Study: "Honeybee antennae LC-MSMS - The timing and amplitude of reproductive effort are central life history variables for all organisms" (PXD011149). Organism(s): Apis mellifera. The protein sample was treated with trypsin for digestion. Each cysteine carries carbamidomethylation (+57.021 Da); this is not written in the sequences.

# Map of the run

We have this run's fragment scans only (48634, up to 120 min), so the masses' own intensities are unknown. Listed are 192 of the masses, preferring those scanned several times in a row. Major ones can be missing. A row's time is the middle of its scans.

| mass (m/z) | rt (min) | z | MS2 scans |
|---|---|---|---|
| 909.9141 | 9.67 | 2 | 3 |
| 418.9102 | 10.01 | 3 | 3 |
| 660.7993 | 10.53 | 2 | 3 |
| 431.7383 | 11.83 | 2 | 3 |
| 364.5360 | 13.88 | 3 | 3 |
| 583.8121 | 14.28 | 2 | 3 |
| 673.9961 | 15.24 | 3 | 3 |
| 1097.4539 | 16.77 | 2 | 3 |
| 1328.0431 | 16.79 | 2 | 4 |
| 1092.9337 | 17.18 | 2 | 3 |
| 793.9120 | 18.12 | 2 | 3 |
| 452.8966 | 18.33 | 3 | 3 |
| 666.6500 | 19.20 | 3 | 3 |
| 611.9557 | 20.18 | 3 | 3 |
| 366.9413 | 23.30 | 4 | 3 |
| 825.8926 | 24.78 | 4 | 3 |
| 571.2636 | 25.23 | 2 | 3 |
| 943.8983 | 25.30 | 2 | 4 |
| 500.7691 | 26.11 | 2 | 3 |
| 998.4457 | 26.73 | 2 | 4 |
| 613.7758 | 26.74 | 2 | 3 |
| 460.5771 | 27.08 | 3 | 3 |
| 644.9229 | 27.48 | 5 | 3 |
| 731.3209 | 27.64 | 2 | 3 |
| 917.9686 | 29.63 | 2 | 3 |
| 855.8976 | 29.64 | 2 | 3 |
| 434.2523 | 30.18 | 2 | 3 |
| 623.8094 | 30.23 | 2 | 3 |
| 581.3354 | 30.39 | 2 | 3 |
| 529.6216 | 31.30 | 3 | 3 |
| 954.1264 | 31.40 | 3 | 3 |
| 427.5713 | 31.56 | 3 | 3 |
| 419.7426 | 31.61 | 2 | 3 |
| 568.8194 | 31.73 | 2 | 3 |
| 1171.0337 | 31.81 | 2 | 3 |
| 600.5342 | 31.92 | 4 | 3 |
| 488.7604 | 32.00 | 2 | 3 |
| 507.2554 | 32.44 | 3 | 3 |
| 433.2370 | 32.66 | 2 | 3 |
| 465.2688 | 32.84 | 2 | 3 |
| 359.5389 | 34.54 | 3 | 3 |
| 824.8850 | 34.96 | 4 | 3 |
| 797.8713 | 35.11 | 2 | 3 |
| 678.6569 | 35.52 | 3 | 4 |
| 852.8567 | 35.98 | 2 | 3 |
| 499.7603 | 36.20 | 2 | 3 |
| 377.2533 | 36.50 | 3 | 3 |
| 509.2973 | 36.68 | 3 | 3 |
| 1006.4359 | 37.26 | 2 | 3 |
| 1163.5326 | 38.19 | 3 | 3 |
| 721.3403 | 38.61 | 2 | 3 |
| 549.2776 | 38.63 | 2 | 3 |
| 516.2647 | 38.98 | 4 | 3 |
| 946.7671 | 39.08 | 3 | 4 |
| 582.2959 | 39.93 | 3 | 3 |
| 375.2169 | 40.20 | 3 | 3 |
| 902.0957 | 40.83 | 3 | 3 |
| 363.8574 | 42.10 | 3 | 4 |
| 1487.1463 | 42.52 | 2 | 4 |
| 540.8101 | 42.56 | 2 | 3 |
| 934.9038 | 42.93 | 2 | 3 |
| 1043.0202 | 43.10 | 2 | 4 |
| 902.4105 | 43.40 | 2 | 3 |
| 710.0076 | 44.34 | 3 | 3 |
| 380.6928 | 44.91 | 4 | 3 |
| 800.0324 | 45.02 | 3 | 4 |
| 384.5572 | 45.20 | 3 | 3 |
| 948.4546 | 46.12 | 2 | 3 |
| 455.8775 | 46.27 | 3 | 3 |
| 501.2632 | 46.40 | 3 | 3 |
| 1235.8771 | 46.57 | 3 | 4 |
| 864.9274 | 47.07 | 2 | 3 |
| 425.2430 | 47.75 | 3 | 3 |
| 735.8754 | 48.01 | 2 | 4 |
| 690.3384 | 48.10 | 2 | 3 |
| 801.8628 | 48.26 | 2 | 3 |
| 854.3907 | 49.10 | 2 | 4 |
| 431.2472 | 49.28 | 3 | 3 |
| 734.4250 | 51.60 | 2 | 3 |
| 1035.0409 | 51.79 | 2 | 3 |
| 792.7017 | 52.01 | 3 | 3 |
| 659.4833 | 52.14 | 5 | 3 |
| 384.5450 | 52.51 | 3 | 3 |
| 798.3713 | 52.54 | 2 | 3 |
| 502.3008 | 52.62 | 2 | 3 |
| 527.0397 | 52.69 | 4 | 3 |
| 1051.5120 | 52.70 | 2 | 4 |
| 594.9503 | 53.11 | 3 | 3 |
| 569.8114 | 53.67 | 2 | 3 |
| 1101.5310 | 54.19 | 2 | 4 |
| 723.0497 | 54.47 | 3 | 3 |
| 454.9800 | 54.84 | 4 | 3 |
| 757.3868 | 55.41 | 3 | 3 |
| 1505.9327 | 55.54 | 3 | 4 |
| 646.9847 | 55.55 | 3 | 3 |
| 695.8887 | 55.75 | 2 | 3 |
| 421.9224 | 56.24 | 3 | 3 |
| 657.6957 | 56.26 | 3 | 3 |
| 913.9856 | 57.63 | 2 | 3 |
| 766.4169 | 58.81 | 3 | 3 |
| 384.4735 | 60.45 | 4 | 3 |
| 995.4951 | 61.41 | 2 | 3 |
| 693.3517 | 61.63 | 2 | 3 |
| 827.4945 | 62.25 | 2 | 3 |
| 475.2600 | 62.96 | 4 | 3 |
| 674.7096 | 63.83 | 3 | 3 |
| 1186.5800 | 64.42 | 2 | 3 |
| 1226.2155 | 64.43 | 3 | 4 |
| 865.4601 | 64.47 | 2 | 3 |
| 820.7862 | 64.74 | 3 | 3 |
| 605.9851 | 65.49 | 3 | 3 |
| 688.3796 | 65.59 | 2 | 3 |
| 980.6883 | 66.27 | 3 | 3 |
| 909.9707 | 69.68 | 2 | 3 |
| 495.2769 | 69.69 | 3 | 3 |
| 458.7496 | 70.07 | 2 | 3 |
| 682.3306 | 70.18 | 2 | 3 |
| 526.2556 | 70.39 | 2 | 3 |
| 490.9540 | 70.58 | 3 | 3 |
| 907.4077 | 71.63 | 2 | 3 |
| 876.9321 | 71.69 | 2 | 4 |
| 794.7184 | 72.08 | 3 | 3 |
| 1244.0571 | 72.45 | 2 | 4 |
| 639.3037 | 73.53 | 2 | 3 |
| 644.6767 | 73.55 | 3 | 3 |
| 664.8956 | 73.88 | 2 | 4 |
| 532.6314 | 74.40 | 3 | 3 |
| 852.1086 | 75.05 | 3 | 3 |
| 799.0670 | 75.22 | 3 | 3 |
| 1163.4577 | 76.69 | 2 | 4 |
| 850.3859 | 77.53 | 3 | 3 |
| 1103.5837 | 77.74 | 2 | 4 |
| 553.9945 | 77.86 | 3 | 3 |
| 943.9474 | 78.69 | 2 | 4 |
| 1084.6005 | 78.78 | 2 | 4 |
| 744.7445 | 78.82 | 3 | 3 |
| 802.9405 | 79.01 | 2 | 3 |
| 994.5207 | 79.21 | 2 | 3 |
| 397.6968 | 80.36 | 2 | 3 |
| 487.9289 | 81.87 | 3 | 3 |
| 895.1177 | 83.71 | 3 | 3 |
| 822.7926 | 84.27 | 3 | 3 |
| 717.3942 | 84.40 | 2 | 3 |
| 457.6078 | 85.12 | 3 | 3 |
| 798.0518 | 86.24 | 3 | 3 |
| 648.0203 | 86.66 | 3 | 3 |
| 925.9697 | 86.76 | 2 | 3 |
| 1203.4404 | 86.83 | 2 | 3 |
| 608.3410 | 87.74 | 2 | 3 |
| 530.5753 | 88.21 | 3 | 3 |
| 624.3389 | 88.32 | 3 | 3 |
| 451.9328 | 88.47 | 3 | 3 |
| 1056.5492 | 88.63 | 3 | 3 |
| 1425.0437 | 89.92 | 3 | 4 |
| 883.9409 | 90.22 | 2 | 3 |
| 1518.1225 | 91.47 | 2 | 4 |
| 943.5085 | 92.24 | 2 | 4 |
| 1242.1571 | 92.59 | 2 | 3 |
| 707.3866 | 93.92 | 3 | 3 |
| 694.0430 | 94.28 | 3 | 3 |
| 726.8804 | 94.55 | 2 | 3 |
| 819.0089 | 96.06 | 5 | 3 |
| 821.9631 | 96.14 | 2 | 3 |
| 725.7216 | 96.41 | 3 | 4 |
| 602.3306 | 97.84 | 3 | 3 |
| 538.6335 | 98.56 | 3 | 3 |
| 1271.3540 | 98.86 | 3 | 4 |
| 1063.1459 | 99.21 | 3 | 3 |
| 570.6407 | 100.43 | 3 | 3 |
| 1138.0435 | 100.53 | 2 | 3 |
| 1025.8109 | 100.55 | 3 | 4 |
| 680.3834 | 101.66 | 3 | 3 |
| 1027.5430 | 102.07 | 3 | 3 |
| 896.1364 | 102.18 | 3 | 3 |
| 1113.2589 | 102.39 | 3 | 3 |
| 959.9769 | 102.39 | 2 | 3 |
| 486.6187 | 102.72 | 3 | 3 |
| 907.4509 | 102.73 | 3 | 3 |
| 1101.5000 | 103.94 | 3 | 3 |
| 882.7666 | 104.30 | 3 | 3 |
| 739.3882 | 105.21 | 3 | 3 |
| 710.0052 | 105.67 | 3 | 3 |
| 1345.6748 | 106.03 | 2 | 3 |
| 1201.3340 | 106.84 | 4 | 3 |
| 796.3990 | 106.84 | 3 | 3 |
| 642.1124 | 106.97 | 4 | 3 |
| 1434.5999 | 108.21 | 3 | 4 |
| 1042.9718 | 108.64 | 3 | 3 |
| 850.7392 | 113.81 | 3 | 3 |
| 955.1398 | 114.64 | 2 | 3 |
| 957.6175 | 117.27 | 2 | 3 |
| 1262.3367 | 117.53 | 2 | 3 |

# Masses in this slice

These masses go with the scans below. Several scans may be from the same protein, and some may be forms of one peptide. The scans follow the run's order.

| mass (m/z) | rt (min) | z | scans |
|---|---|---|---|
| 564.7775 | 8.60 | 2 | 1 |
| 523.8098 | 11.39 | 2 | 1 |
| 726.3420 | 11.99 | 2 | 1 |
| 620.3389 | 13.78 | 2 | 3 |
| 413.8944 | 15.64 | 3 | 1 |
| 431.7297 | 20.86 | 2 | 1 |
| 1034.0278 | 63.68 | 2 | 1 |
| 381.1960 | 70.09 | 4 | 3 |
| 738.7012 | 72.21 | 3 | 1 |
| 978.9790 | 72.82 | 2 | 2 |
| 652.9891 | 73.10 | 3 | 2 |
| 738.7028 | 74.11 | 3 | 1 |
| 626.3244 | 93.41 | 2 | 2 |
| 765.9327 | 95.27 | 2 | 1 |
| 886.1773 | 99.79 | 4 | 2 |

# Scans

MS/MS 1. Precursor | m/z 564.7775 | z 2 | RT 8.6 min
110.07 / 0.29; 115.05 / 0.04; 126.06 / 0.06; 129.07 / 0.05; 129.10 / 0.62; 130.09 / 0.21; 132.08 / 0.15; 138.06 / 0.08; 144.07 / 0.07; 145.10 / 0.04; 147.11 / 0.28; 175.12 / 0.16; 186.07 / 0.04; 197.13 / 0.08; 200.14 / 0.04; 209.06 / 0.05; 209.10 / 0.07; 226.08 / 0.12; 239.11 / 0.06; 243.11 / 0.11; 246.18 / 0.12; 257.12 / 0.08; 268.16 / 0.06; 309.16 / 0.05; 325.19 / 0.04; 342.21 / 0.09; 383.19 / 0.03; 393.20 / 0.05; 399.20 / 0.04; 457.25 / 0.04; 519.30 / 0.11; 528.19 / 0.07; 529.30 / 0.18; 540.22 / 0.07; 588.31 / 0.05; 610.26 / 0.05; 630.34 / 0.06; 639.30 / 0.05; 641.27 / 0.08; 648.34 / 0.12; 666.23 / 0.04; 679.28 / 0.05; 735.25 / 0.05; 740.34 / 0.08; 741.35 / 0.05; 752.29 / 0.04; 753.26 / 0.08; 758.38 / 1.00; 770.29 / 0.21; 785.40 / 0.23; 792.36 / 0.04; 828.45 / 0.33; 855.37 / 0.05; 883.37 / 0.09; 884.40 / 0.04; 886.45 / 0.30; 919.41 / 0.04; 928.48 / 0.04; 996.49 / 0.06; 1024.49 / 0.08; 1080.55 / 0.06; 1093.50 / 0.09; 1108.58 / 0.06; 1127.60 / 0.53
Matched peaks: y1 +K 147.11, y2 +V 246.18, y4 +CI 519.30, y5 +E 648.34, y6 +H 785.40, y6++ 393.20, y7 +T 886.45, b2 +NQ 243.11, b5 +THE 610.26, b6 +C 770.29, b7 +I 883.37, y1-H2O 129.10, y1-NH3 130.09, y8-H2O 996.49, b2-NH3 226.08, b6-NH3 753.26, a7 855.37, int. THEC 528.19, int. HECI 540.22, immonium H 110.07
ID: NQTHECIVK
Chance of being right: 99%
From: DnaJ homolog subfamily C member 11 (409991, A0A7M7R487)

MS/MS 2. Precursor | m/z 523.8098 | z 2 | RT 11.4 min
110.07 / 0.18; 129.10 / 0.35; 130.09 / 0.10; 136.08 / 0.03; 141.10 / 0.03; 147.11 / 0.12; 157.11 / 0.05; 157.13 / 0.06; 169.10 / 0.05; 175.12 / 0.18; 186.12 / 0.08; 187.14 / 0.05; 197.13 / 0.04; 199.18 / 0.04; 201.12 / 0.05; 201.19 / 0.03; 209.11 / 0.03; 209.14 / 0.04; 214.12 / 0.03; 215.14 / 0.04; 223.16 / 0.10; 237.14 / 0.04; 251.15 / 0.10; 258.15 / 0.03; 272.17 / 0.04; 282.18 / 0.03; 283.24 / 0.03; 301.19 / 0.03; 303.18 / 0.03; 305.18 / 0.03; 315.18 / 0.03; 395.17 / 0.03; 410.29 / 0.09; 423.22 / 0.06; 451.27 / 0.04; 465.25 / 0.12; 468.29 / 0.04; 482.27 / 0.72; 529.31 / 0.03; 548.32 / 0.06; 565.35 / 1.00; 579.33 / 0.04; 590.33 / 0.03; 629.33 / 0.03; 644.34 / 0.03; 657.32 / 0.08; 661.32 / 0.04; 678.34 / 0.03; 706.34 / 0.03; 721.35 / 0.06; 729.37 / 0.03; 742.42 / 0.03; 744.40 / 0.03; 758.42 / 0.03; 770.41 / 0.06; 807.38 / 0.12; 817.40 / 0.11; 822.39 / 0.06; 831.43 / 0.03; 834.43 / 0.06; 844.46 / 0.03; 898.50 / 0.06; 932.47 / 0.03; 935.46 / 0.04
Matched peaks: y1 +R 175.12, y4 +PPV 468.29, y5 +P 565.35, b4 482.27, b5 +P 579.33, y1-H2O 157.11, y4-NH3 451.27, y5-NH3 548.32, b2-NH3 237.14, b4-NH3 465.25, int. PV 197.13, int. PIDP 423.22
ID: RPIDPPPVR
Chance of being right: 90%
From: ATP synthase subunit b (102654955, A0A7M7GTP4)

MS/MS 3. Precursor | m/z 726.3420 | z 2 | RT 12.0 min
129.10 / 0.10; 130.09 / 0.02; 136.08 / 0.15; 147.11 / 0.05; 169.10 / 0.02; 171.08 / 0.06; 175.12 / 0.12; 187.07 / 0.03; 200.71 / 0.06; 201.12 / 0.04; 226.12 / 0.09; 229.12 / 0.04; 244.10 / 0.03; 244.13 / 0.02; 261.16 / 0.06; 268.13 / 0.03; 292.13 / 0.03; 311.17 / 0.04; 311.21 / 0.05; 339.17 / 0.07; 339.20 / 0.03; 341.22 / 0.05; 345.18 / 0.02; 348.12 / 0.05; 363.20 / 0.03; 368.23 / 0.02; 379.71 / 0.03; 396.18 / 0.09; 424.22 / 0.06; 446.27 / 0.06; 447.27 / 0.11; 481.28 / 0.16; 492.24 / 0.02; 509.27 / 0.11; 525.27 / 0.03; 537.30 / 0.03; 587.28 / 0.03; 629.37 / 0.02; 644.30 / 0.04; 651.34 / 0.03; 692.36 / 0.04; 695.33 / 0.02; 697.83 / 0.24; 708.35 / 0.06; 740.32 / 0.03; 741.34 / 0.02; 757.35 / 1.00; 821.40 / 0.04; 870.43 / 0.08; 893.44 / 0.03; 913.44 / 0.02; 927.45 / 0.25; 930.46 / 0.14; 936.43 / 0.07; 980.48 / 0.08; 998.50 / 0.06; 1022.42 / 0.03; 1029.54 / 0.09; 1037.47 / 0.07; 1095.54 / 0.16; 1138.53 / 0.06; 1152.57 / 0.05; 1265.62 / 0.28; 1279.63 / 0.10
Matched peaks: y1 +K 147.11, y2 +N 261.16, y3 +Y 424.22, y4 +L 537.30, y5 +N 651.34, y7 +NQ 893.44, y8 +S 980.48, b2 +ID 229.12, y1-H2O 129.10, y1-NH3 130.09, y2-NH3 244.13, a2 201.12, immonium Y 136.08
ID: IDNESNQNLYNK
Chance of being right: 90%
From: Serine/threonine-protein phosphatase PGAM5, mitochondrial (412666, A0A7M7GAN8)

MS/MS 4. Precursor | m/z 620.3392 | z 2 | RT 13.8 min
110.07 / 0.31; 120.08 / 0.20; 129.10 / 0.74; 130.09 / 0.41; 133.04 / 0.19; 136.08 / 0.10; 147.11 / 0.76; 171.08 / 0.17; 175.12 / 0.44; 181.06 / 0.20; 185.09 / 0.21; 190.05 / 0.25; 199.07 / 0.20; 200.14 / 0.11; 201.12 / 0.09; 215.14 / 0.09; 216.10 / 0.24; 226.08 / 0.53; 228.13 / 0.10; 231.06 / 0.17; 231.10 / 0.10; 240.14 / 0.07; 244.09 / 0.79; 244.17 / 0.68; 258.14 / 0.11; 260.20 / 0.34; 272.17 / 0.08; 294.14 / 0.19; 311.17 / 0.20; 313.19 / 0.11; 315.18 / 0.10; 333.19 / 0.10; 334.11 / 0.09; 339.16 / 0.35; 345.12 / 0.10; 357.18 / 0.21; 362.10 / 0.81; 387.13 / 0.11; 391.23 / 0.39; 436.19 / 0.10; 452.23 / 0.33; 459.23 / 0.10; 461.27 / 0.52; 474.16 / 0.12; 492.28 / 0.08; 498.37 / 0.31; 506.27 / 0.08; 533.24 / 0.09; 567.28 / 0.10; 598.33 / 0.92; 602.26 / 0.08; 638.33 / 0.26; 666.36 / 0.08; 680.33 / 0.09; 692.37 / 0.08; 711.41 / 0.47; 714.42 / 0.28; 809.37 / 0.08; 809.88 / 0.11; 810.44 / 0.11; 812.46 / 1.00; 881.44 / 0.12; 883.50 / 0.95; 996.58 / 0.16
Matched peaks: y1 +K 147.11, y4 +SQV 461.27, y5 +H 598.33, y6 +I 711.41, y7 +T 812.46, y8 +A 883.50, y9 +L 996.58, b2 +EN 244.09, b3 +L 357.18, y1-H2O 129.10, y1-NH3 130.09, b2-H2O 226.08, b3-H2O 339.16, a2 216.10, int. NL-CO 200.14, int. TI 215.14, int. NL 228.13, int. HSQV 452.23, immonium H 110.07
ID: ENLATIHSQVK
Chance of being right: 99%
From: ATP synthase subunit b (102654955, A0A7M7GTP4)

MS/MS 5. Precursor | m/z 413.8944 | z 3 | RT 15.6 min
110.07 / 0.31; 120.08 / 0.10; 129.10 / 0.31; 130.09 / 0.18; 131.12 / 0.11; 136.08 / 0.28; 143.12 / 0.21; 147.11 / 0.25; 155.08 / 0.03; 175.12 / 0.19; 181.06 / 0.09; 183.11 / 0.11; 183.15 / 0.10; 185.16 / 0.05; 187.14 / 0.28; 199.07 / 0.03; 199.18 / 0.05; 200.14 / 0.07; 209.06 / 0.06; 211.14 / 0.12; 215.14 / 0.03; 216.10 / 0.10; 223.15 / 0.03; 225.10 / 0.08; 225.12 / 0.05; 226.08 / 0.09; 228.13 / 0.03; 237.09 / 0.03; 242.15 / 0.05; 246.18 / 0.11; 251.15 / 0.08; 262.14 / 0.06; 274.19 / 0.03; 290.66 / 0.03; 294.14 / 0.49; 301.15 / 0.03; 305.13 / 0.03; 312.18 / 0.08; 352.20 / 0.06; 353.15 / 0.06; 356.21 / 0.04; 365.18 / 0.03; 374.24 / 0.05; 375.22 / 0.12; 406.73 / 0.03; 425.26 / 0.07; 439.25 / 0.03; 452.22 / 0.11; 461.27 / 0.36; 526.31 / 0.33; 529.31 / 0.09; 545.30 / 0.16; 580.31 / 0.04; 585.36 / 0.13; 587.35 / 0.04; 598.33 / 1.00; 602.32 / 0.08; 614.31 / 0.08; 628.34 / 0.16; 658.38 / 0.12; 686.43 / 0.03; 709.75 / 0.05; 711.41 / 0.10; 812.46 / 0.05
Same neutral mass as scan 4, at another charge, but 2 min later. Recurring here: that scan's y1, y4, y5, y6 and y7.
Matched peaks: y1 +K 147.11, y2 +V 246.18, y3 +Q 374.24, y4 +S 461.27, y5 +H 598.33, y6 +I 711.41, y6++ 356.21, y7 +T 812.46, y7++ 406.73, y1-H2O 129.10, y1-NH3 130.09, y5-H2O 580.31, y5-H2O++ 290.66, b2-H2O 226.08, a2 216.10, int. TIH 352.20, int. HSQ 353.15, int. HSQV 452.22, immonium H 110.07
ID: ENLATIHSQVK
Chance of being right: 99%
From: ATP synthase subunit b (102654955, A0A7M7GTP4)

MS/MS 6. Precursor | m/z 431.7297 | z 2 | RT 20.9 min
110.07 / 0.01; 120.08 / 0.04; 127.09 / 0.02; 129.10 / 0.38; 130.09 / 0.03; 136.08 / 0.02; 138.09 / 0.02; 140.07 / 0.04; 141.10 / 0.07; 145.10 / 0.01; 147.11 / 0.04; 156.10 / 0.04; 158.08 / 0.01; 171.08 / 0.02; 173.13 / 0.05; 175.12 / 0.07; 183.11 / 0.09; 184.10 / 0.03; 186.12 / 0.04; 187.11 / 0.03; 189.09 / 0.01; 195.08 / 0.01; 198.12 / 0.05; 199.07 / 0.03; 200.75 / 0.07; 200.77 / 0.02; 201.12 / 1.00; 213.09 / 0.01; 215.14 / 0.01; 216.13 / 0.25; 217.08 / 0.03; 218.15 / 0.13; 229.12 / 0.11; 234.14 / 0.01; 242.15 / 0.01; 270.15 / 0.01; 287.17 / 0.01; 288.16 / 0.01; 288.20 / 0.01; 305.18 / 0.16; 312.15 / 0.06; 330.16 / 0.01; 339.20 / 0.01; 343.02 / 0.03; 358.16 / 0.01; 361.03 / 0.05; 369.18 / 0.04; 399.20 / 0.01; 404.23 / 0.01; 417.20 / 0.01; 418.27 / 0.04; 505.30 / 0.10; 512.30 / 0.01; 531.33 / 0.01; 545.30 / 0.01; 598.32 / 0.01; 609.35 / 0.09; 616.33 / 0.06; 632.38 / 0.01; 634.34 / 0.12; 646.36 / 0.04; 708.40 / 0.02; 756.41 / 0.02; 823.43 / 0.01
Matched peaks: y2 +KA 218.15, y3 +S 305.18, y4 +L 418.27, y5 +S 505.30, y6 +E 634.34, b2 +DL 229.12, b3 +E 358.16, y3-H2O 287.17, y3-NH3 288.16, y6-H2O 616.33, a2 201.12, a3 330.16, int. ES-CO 189.09, int. SK-H2O 198.12, int. ES-H2O 199.07, int. SK 216.13, int. ES 217.08, int. ESLS 417.20
ID: DLESLSKA
Chance of being right: 99%
From: ATP synthase subunit b (102654955, A0A7M7GTP4)

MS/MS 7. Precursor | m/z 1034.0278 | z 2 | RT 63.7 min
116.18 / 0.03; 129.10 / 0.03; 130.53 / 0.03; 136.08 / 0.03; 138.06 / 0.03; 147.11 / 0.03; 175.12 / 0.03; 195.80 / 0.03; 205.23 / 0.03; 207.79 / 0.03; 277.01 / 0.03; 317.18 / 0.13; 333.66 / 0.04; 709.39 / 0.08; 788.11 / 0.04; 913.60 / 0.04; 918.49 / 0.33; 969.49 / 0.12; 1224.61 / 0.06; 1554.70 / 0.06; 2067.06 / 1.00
Matched peaks: none
ID: not identified

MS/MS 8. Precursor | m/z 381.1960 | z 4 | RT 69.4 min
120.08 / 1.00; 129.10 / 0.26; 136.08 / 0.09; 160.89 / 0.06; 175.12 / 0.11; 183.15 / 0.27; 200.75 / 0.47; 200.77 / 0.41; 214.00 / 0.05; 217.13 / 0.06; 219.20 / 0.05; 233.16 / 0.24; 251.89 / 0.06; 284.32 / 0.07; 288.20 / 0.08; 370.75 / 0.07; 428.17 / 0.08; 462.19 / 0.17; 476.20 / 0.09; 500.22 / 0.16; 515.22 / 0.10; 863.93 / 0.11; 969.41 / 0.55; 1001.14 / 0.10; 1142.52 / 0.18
Matched peaks: y1 +R 175.12, y2 +L 288.20, immonium Y 136.08
ID: KRSESHTYMNLR
Chance of being right: 55%
From: Protein SON-like isoform X1 (LOC412918, A0A7M7MNG9), if the peptide is right

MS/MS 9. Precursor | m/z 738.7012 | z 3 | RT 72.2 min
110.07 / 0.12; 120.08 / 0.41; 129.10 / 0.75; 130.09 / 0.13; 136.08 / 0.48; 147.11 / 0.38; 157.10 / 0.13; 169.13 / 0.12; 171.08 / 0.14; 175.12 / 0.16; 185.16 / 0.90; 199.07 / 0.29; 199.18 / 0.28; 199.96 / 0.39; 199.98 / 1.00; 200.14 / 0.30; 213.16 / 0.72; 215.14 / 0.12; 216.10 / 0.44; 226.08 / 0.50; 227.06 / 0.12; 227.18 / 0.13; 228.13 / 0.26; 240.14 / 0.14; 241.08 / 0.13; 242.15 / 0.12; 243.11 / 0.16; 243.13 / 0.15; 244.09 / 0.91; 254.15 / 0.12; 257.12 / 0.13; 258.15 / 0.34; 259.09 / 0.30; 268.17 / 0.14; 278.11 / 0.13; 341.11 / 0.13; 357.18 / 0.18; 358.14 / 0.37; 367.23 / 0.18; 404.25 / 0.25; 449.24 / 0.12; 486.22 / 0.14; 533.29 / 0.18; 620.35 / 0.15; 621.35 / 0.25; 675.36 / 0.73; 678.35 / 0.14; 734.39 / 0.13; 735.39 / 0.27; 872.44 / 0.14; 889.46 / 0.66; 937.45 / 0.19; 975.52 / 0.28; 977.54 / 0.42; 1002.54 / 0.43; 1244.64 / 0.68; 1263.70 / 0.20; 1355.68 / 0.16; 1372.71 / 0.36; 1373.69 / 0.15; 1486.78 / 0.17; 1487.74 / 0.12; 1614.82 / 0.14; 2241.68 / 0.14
Matched peaks: y1 +K 147.11, y3 +KE 404.25, y4 +E 533.29, y7 +NEL 889.46, y8 +I 1002.54, y10 +NQ 1244.64, y11 +Q 1372.71, y13 +EI 1614.82, y14++ +E 872.44, b2 +NE 244.09, b3 +N 358.14, y1-H2O 129.10, y1-NH3 130.09, y2-H2O 258.15, y11-NH3 1355.68, y11-NH3++ 678.35, y12-H2O++ 734.39, b2-H2O 226.08, b2-NH3 227.06, b3-NH3 341.11, a2 216.10, int. ENI 357.18, int. ENIE 486.22
ID: NENIEEIQNQINELEKEK
Chance of being right: 99%
From: ATP synthase subunit b (102654955, A0A7M7GTP4)

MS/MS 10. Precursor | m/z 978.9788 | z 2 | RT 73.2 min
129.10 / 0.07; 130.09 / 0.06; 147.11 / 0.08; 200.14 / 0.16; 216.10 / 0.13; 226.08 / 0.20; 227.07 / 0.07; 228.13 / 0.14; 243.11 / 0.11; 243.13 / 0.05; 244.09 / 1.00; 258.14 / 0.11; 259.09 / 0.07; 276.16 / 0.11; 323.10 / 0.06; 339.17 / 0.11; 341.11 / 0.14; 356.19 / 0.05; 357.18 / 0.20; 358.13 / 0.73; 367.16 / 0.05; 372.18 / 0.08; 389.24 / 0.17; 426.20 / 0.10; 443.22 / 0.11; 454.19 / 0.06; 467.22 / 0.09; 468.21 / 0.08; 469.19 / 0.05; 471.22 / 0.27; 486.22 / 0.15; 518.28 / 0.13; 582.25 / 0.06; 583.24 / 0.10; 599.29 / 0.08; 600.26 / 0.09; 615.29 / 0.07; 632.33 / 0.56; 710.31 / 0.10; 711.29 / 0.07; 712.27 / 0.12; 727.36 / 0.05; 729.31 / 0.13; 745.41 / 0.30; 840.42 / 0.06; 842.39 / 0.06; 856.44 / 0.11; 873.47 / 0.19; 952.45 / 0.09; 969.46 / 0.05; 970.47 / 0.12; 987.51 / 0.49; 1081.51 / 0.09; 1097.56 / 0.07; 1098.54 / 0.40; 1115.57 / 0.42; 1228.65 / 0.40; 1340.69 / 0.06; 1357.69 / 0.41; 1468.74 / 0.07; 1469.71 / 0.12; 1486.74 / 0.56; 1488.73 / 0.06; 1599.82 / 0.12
Compared with scan 9, the neutral mass is about 257.14 Da lighter. Recurring here: scan 9's b2, b3 and y1. Shifted by that mass: scan 9's y4 to 276.16 (y2 here), y7 to 632.33 (y5 here), y8 to 745.41 (y6 here), y10 to 987.51 (y8 here), y11 to 1115.57 (y9 here).
Matched peaks: y1 +K 147.11, y2 +E 276.16, y3 +L 389.24, y4 +E 518.28, y5 +N 632.33, y6 +I 745.41, y7 +Q 873.47, y8 +N 987.51, y9 +Q 1115.57, y10 +I 1228.65, y11 +E 1357.69, y12 +E 1486.74, y13 +I 1599.82, b2 +NE 244.09, b3 +N 358.13, b4 +I 471.22, b5 +E 600.26, b6 +E 729.31, b7 +I 842.39, y1-H2O 129.10, y1-NH3 130.09, y2-H2O 258.14, y7-NH3 856.44, y9-H2O 1097.56, y9-NH3 1098.54, y12-NH3 1469.71, b2-H2O 226.08, b2-NH3 227.07, b3-NH3 341.11, b4-NH3 454.19, b5-H2O 582.25, b5-NH3 583.24, b6-H2O 711.29, a2 216.10, a4 443.22, p-NH3++ 970.47, int. NI-CO 200.14, int. NI 228.13, int. QN 243.11, int. IE 243.13, int. EE 259.09, int. ENI-H2O 339.17, int. IQN 356.19, int. ENI 357.18, int. IEE 372.18, int. ENIE 486.22
ID: NENIEEIQNQINELEK
Chance of being right: 99%
From: ATP synthase subunit b (102654955, A0A7M7GTP4)

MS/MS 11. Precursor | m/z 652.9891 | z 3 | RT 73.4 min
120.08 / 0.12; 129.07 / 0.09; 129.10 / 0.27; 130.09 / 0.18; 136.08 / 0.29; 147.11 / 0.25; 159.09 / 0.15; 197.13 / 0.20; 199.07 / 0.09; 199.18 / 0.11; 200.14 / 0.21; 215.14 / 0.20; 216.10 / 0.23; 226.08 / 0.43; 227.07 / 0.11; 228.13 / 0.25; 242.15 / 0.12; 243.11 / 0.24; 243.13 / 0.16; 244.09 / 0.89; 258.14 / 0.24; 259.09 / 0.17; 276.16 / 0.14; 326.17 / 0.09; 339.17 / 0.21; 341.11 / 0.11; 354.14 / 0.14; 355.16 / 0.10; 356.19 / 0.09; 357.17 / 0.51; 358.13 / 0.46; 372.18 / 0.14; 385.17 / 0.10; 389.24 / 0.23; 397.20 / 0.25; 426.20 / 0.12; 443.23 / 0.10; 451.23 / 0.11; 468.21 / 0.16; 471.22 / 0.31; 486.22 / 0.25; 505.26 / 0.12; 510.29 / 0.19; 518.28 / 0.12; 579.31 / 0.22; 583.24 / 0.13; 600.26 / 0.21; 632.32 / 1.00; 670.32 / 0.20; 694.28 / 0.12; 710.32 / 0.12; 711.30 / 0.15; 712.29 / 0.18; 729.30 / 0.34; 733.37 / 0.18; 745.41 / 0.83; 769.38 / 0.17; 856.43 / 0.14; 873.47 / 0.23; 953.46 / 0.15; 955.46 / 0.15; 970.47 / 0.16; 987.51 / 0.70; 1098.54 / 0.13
Same neutral mass as scan 10, in a different charge state and at about the same time. Shared peaks include that scan's y1, y2, y3, y4, y5, y6, y7 and y8.
Matched peaks: y1 +K 147.11, y2 +E 276.16, y3 +L 389.24, y4 +E 518.28, y5 +N 632.32, y6 +I 745.41, y7 +Q 873.47, y8 +N 987.51, b2 +NE 244.09, b3 +N 358.13, b4 +I 471.22, b5 +E 600.26, b6 +E 729.30, y1-H2O 129.10, y1-NH3 130.09, y2-H2O 258.14, y7-NH3 856.43, y8-NH3 970.47, y9-NH3 1098.54, b2-H2O 226.08, b2-NH3 227.07, b3-NH3 341.11, b5-NH3 583.24, b6-H2O 711.30, b6-NH3 712.29, a2 216.10, a4 443.23, int. NI-CO 200.14, int. IE-CO 215.14, int. NI 228.13, int. IQ 242.15, int. QN 243.11, int. IE 243.13, int. EE 259.09, int. ENI-H2O 339.17, int. IQN 356.19, int. ENI 357.17, int. IEE 372.18, int. ENIE 486.22
ID: NENIEEIQNQINELEK
Chance of being right: 99%
From: ATP synthase subunit b (102654955, A0A7M7GTP4)

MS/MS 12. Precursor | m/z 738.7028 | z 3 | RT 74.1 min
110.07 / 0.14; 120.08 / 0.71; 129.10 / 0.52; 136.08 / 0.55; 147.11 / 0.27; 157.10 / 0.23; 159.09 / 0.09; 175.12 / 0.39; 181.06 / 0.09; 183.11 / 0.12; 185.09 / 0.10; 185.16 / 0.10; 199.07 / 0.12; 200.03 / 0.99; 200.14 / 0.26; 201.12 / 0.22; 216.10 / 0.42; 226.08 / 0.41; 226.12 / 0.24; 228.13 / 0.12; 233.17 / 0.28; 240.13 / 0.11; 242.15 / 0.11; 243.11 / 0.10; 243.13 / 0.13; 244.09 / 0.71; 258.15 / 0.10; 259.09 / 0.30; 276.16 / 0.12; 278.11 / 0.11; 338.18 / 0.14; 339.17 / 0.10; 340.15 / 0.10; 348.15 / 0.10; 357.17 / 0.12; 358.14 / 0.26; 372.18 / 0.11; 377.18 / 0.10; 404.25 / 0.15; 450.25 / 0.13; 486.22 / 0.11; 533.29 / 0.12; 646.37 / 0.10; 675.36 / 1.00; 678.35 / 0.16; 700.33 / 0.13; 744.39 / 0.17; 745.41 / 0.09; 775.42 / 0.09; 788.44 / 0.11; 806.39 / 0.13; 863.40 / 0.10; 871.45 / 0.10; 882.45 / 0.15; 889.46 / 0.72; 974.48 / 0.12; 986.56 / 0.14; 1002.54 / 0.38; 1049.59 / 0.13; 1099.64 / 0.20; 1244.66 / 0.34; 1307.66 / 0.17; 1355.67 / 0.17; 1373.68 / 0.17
Same precursor as scan 9, but 2 min later. Recurring here: that scan's b2, b3, y1, y3, y4, y7, y8 and y10.
Matched peaks: y1 +K 147.11, y2 +E 276.16, y3 +K 404.25, y4 +E 533.29, y5 +L 646.37, y6 +E 775.42, y7 +N 889.46, y8 +I 1002.54, y10 +NQ 1244.66, b2 +NE 244.09, b3 +N 358.14, y1-H2O 129.10, y2-H2O 258.15, y7-H2O 871.45, y11-NH3 1355.67, y11-NH3++ 678.35, b2-H2O 226.08, a2 216.10, int. ENI-H2O 339.17, int. ENI 357.17, int. IEE 372.18, int. ENIE 486.22
ID: NENIEEIQNQINELEKEK
Chance of being right: 99%
From: ATP synthase subunit b (102654955, A0A7M7GTP4)

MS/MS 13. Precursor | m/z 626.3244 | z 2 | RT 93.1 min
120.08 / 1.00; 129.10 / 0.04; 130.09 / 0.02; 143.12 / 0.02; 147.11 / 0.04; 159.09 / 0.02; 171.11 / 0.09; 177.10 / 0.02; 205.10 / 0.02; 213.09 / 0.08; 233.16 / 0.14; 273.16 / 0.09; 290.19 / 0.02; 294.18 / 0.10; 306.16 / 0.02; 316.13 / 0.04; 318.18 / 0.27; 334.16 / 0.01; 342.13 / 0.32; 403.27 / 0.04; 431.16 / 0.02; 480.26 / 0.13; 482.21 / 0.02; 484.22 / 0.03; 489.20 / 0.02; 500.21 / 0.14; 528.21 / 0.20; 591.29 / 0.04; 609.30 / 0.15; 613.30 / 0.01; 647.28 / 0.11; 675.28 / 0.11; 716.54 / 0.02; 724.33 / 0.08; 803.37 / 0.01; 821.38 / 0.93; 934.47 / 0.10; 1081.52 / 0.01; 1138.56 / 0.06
Matched peaks: y1 +K 147.11, y2 +F 294.18, y3 +W 480.26, y4 +E 609.30, y5 +D 724.33, y6 +P 821.38, y7 +I 934.47, y9 +GF 1138.56, b2 +LG 171.11, b3 +F 318.18, y1-H2O 129.10, y1-NH3 130.09, y4-H2O 591.29, y6-H2O 803.37, a2 143.12, a3 290.19, int. GF-CO 177.10, int. GF 205.10, int. PD 213.09, int. WF-CO 306.16, int. EW 316.13, int. WF 334.16, int. PDE 342.13, int. DEW 431.16, int. PDEW 528.21, int. PDEWF 675.28, immonium F 120.08, immonium W 159.09
ID: LGFIPDEWFK
Chance of being right: 99%
From: ATP synthase subunit b (102654955, A0A7M7GTP4)

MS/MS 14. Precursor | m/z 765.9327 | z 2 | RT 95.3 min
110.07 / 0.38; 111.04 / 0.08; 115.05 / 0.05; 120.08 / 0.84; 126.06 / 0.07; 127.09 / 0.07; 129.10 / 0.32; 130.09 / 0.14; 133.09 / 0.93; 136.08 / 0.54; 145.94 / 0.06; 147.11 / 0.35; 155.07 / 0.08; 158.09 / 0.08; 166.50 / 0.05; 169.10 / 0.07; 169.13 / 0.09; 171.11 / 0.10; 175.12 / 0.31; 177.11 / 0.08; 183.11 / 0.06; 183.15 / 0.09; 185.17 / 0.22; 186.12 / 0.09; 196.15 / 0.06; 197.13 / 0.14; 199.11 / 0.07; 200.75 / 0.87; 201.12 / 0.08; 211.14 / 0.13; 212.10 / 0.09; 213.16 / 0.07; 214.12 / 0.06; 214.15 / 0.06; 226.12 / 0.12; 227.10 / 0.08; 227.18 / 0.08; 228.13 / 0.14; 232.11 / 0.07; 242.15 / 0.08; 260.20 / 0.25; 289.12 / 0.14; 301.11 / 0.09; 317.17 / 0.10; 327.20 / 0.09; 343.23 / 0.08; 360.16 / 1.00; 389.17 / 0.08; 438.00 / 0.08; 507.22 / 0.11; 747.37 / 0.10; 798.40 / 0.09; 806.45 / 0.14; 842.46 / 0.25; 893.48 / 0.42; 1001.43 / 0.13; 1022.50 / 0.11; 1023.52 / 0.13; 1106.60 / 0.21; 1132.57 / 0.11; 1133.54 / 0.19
Matched peaks: none
ID: unassigned

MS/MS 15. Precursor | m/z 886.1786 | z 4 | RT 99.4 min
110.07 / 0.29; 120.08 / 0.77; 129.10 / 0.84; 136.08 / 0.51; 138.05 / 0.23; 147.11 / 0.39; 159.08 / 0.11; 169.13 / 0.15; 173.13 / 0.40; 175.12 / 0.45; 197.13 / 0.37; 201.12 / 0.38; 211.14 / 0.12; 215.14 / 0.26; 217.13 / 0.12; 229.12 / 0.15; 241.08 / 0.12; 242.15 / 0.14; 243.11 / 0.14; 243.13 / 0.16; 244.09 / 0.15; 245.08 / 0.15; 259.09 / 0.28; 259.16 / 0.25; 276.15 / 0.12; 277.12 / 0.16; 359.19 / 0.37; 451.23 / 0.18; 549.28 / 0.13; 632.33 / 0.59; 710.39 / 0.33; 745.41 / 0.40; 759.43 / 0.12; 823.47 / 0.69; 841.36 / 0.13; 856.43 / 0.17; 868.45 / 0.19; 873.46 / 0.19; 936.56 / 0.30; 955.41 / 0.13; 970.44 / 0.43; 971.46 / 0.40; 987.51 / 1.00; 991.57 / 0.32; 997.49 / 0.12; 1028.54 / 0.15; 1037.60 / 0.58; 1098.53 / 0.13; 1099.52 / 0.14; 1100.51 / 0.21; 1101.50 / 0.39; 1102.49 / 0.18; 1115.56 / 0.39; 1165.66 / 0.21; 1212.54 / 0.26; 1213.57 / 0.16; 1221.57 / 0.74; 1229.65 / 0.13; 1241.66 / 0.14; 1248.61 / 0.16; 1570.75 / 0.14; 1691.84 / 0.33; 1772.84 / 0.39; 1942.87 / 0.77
Relative to scan 11, this peptide measures about 1584.74 Da heavier. The peaks in common include that scan's y1, y2, y5, y6, y7 and y8. Moved by the same mass: scan 11's b3 to 1942.87 (b16 here).
Matched peaks: y1 +K 147.11, y2 +E 276.15, y5 +NEL 632.33, y6 +I 745.41, y7 +Q 873.46, y8 +N 987.51, y9 +Q 1115.56, y27+++ 1100.51, b2 +EI 243.13, b9 1101.50, b16 1942.87, y1-H2O 129.10, y7-NH3 856.43, y9-NH3 1098.53, y9-H2O++ 549.28, b7-H2O 841.36, a2 215.14
ID: EIDKDEEELNNQKNENIEEIQNQINELEK
Chance of being right: 90%
From: ATP synthase subunit b (102654955, A0A7M7GTP4)

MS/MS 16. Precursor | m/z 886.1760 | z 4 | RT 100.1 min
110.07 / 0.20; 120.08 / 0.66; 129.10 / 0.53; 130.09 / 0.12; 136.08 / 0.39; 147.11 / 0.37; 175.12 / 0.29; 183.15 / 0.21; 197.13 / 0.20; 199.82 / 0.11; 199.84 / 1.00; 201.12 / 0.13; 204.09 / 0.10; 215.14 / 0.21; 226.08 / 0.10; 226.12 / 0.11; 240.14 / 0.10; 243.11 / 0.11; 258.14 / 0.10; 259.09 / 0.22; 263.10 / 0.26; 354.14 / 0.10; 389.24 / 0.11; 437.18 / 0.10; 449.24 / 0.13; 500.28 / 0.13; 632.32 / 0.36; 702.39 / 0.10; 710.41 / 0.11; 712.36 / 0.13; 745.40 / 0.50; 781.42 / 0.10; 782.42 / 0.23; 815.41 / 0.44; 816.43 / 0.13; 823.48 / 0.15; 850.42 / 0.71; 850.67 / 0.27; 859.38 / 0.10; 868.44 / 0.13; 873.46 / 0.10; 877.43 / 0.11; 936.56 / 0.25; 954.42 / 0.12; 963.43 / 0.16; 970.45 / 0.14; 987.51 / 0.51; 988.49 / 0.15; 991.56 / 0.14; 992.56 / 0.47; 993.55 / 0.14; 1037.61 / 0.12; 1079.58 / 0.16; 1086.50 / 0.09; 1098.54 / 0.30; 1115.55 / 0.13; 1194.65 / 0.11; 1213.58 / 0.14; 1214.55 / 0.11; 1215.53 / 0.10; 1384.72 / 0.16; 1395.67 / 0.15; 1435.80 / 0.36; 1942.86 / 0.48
Same precursor as scan 15. Recurring here: that scan's b16, y1, y5, y6, y7 and y8.
Matched peaks: y1 +K 147.11, y3 +LE 389.24, y5 +NE 632.32, y6 +I 745.40, y7 +Q 873.46, y8 +N 987.51, b7 859.38, b10 +ELN 1215.53, b16 1942.86, y1-H2O 129.10, y1-NH3 130.09, y2-H2O 258.14, y4-H2O 500.28, y9-NH3 1098.54, y16-NH3++ 970.45, b16-NH3++ 963.43, a2 215.14
ID: EIDKDEEELNNQKNENIEEIQNQINELEK
Chance of being right: 90%
From: ATP synthase subunit b (102654955, A0A7M7GTP4)

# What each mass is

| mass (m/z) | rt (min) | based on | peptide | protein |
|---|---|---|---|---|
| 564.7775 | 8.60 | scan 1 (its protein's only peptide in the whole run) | NQTHECIVK | DnaJ homolog subfamily C member 11 (A0A7M7R487) (rests on one peptide) |
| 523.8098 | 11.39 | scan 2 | RPIDPPPVR | ATP synthase subunit b (A0A7M7GTP4) |
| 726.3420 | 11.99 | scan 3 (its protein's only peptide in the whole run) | IDNESNQNLYNK | Serine/threonine-protein phosphatase PGAM5, mitochondrial (A0A7M7GAN8) (rests on one peptide) |
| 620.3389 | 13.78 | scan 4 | ENLATIHSQVK | ATP synthase subunit b (A0A7M7GTP4) |
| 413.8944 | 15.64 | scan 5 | ENLATIHSQVK | ATP synthase subunit b (A0A7M7GTP4) |
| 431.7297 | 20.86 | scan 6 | DLESLSKA | ATP synthase subunit b (A0A7M7GTP4) |
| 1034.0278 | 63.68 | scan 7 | not assigned | - |
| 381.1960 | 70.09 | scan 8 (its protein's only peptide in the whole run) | KRSESHTYMNLR (uncertain) | Protein SON-like isoform X1 (A0A7M7MNG9), if the peptide is right (rests on one peptide) |
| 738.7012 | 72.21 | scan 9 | NENIEEIQNQINELEKEK | ATP synthase subunit b (A0A7M7GTP4) |
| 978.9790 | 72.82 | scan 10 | NENIEEIQNQINELEK | ATP synthase subunit b (A0A7M7GTP4) |
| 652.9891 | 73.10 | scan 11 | NENIEEIQNQINELEK | ATP synthase subunit b (A0A7M7GTP4) |
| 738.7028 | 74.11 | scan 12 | NENIEEIQNQINELEKEK | ATP synthase subunit b (A0A7M7GTP4) |
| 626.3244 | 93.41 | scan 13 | LGFIPDEWFK | ATP synthase subunit b (A0A7M7GTP4) |
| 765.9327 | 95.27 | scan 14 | not assigned | - |
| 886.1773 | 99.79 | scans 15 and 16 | EIDKDEEELNNQKNENIEEIQNQINELEK | ATP synthase subunit b (A0A7M7GTP4) |

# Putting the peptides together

- Scans 2, 4, 5, 6, 9, 10, 11, 12, 13, 15 and 16: 7 peptides of ATP synthase subunit b (102654955, A0A7M7GTP4). These scans cover residues 36-54, 116-146, 173-183 and 231-238 of its 238 residues.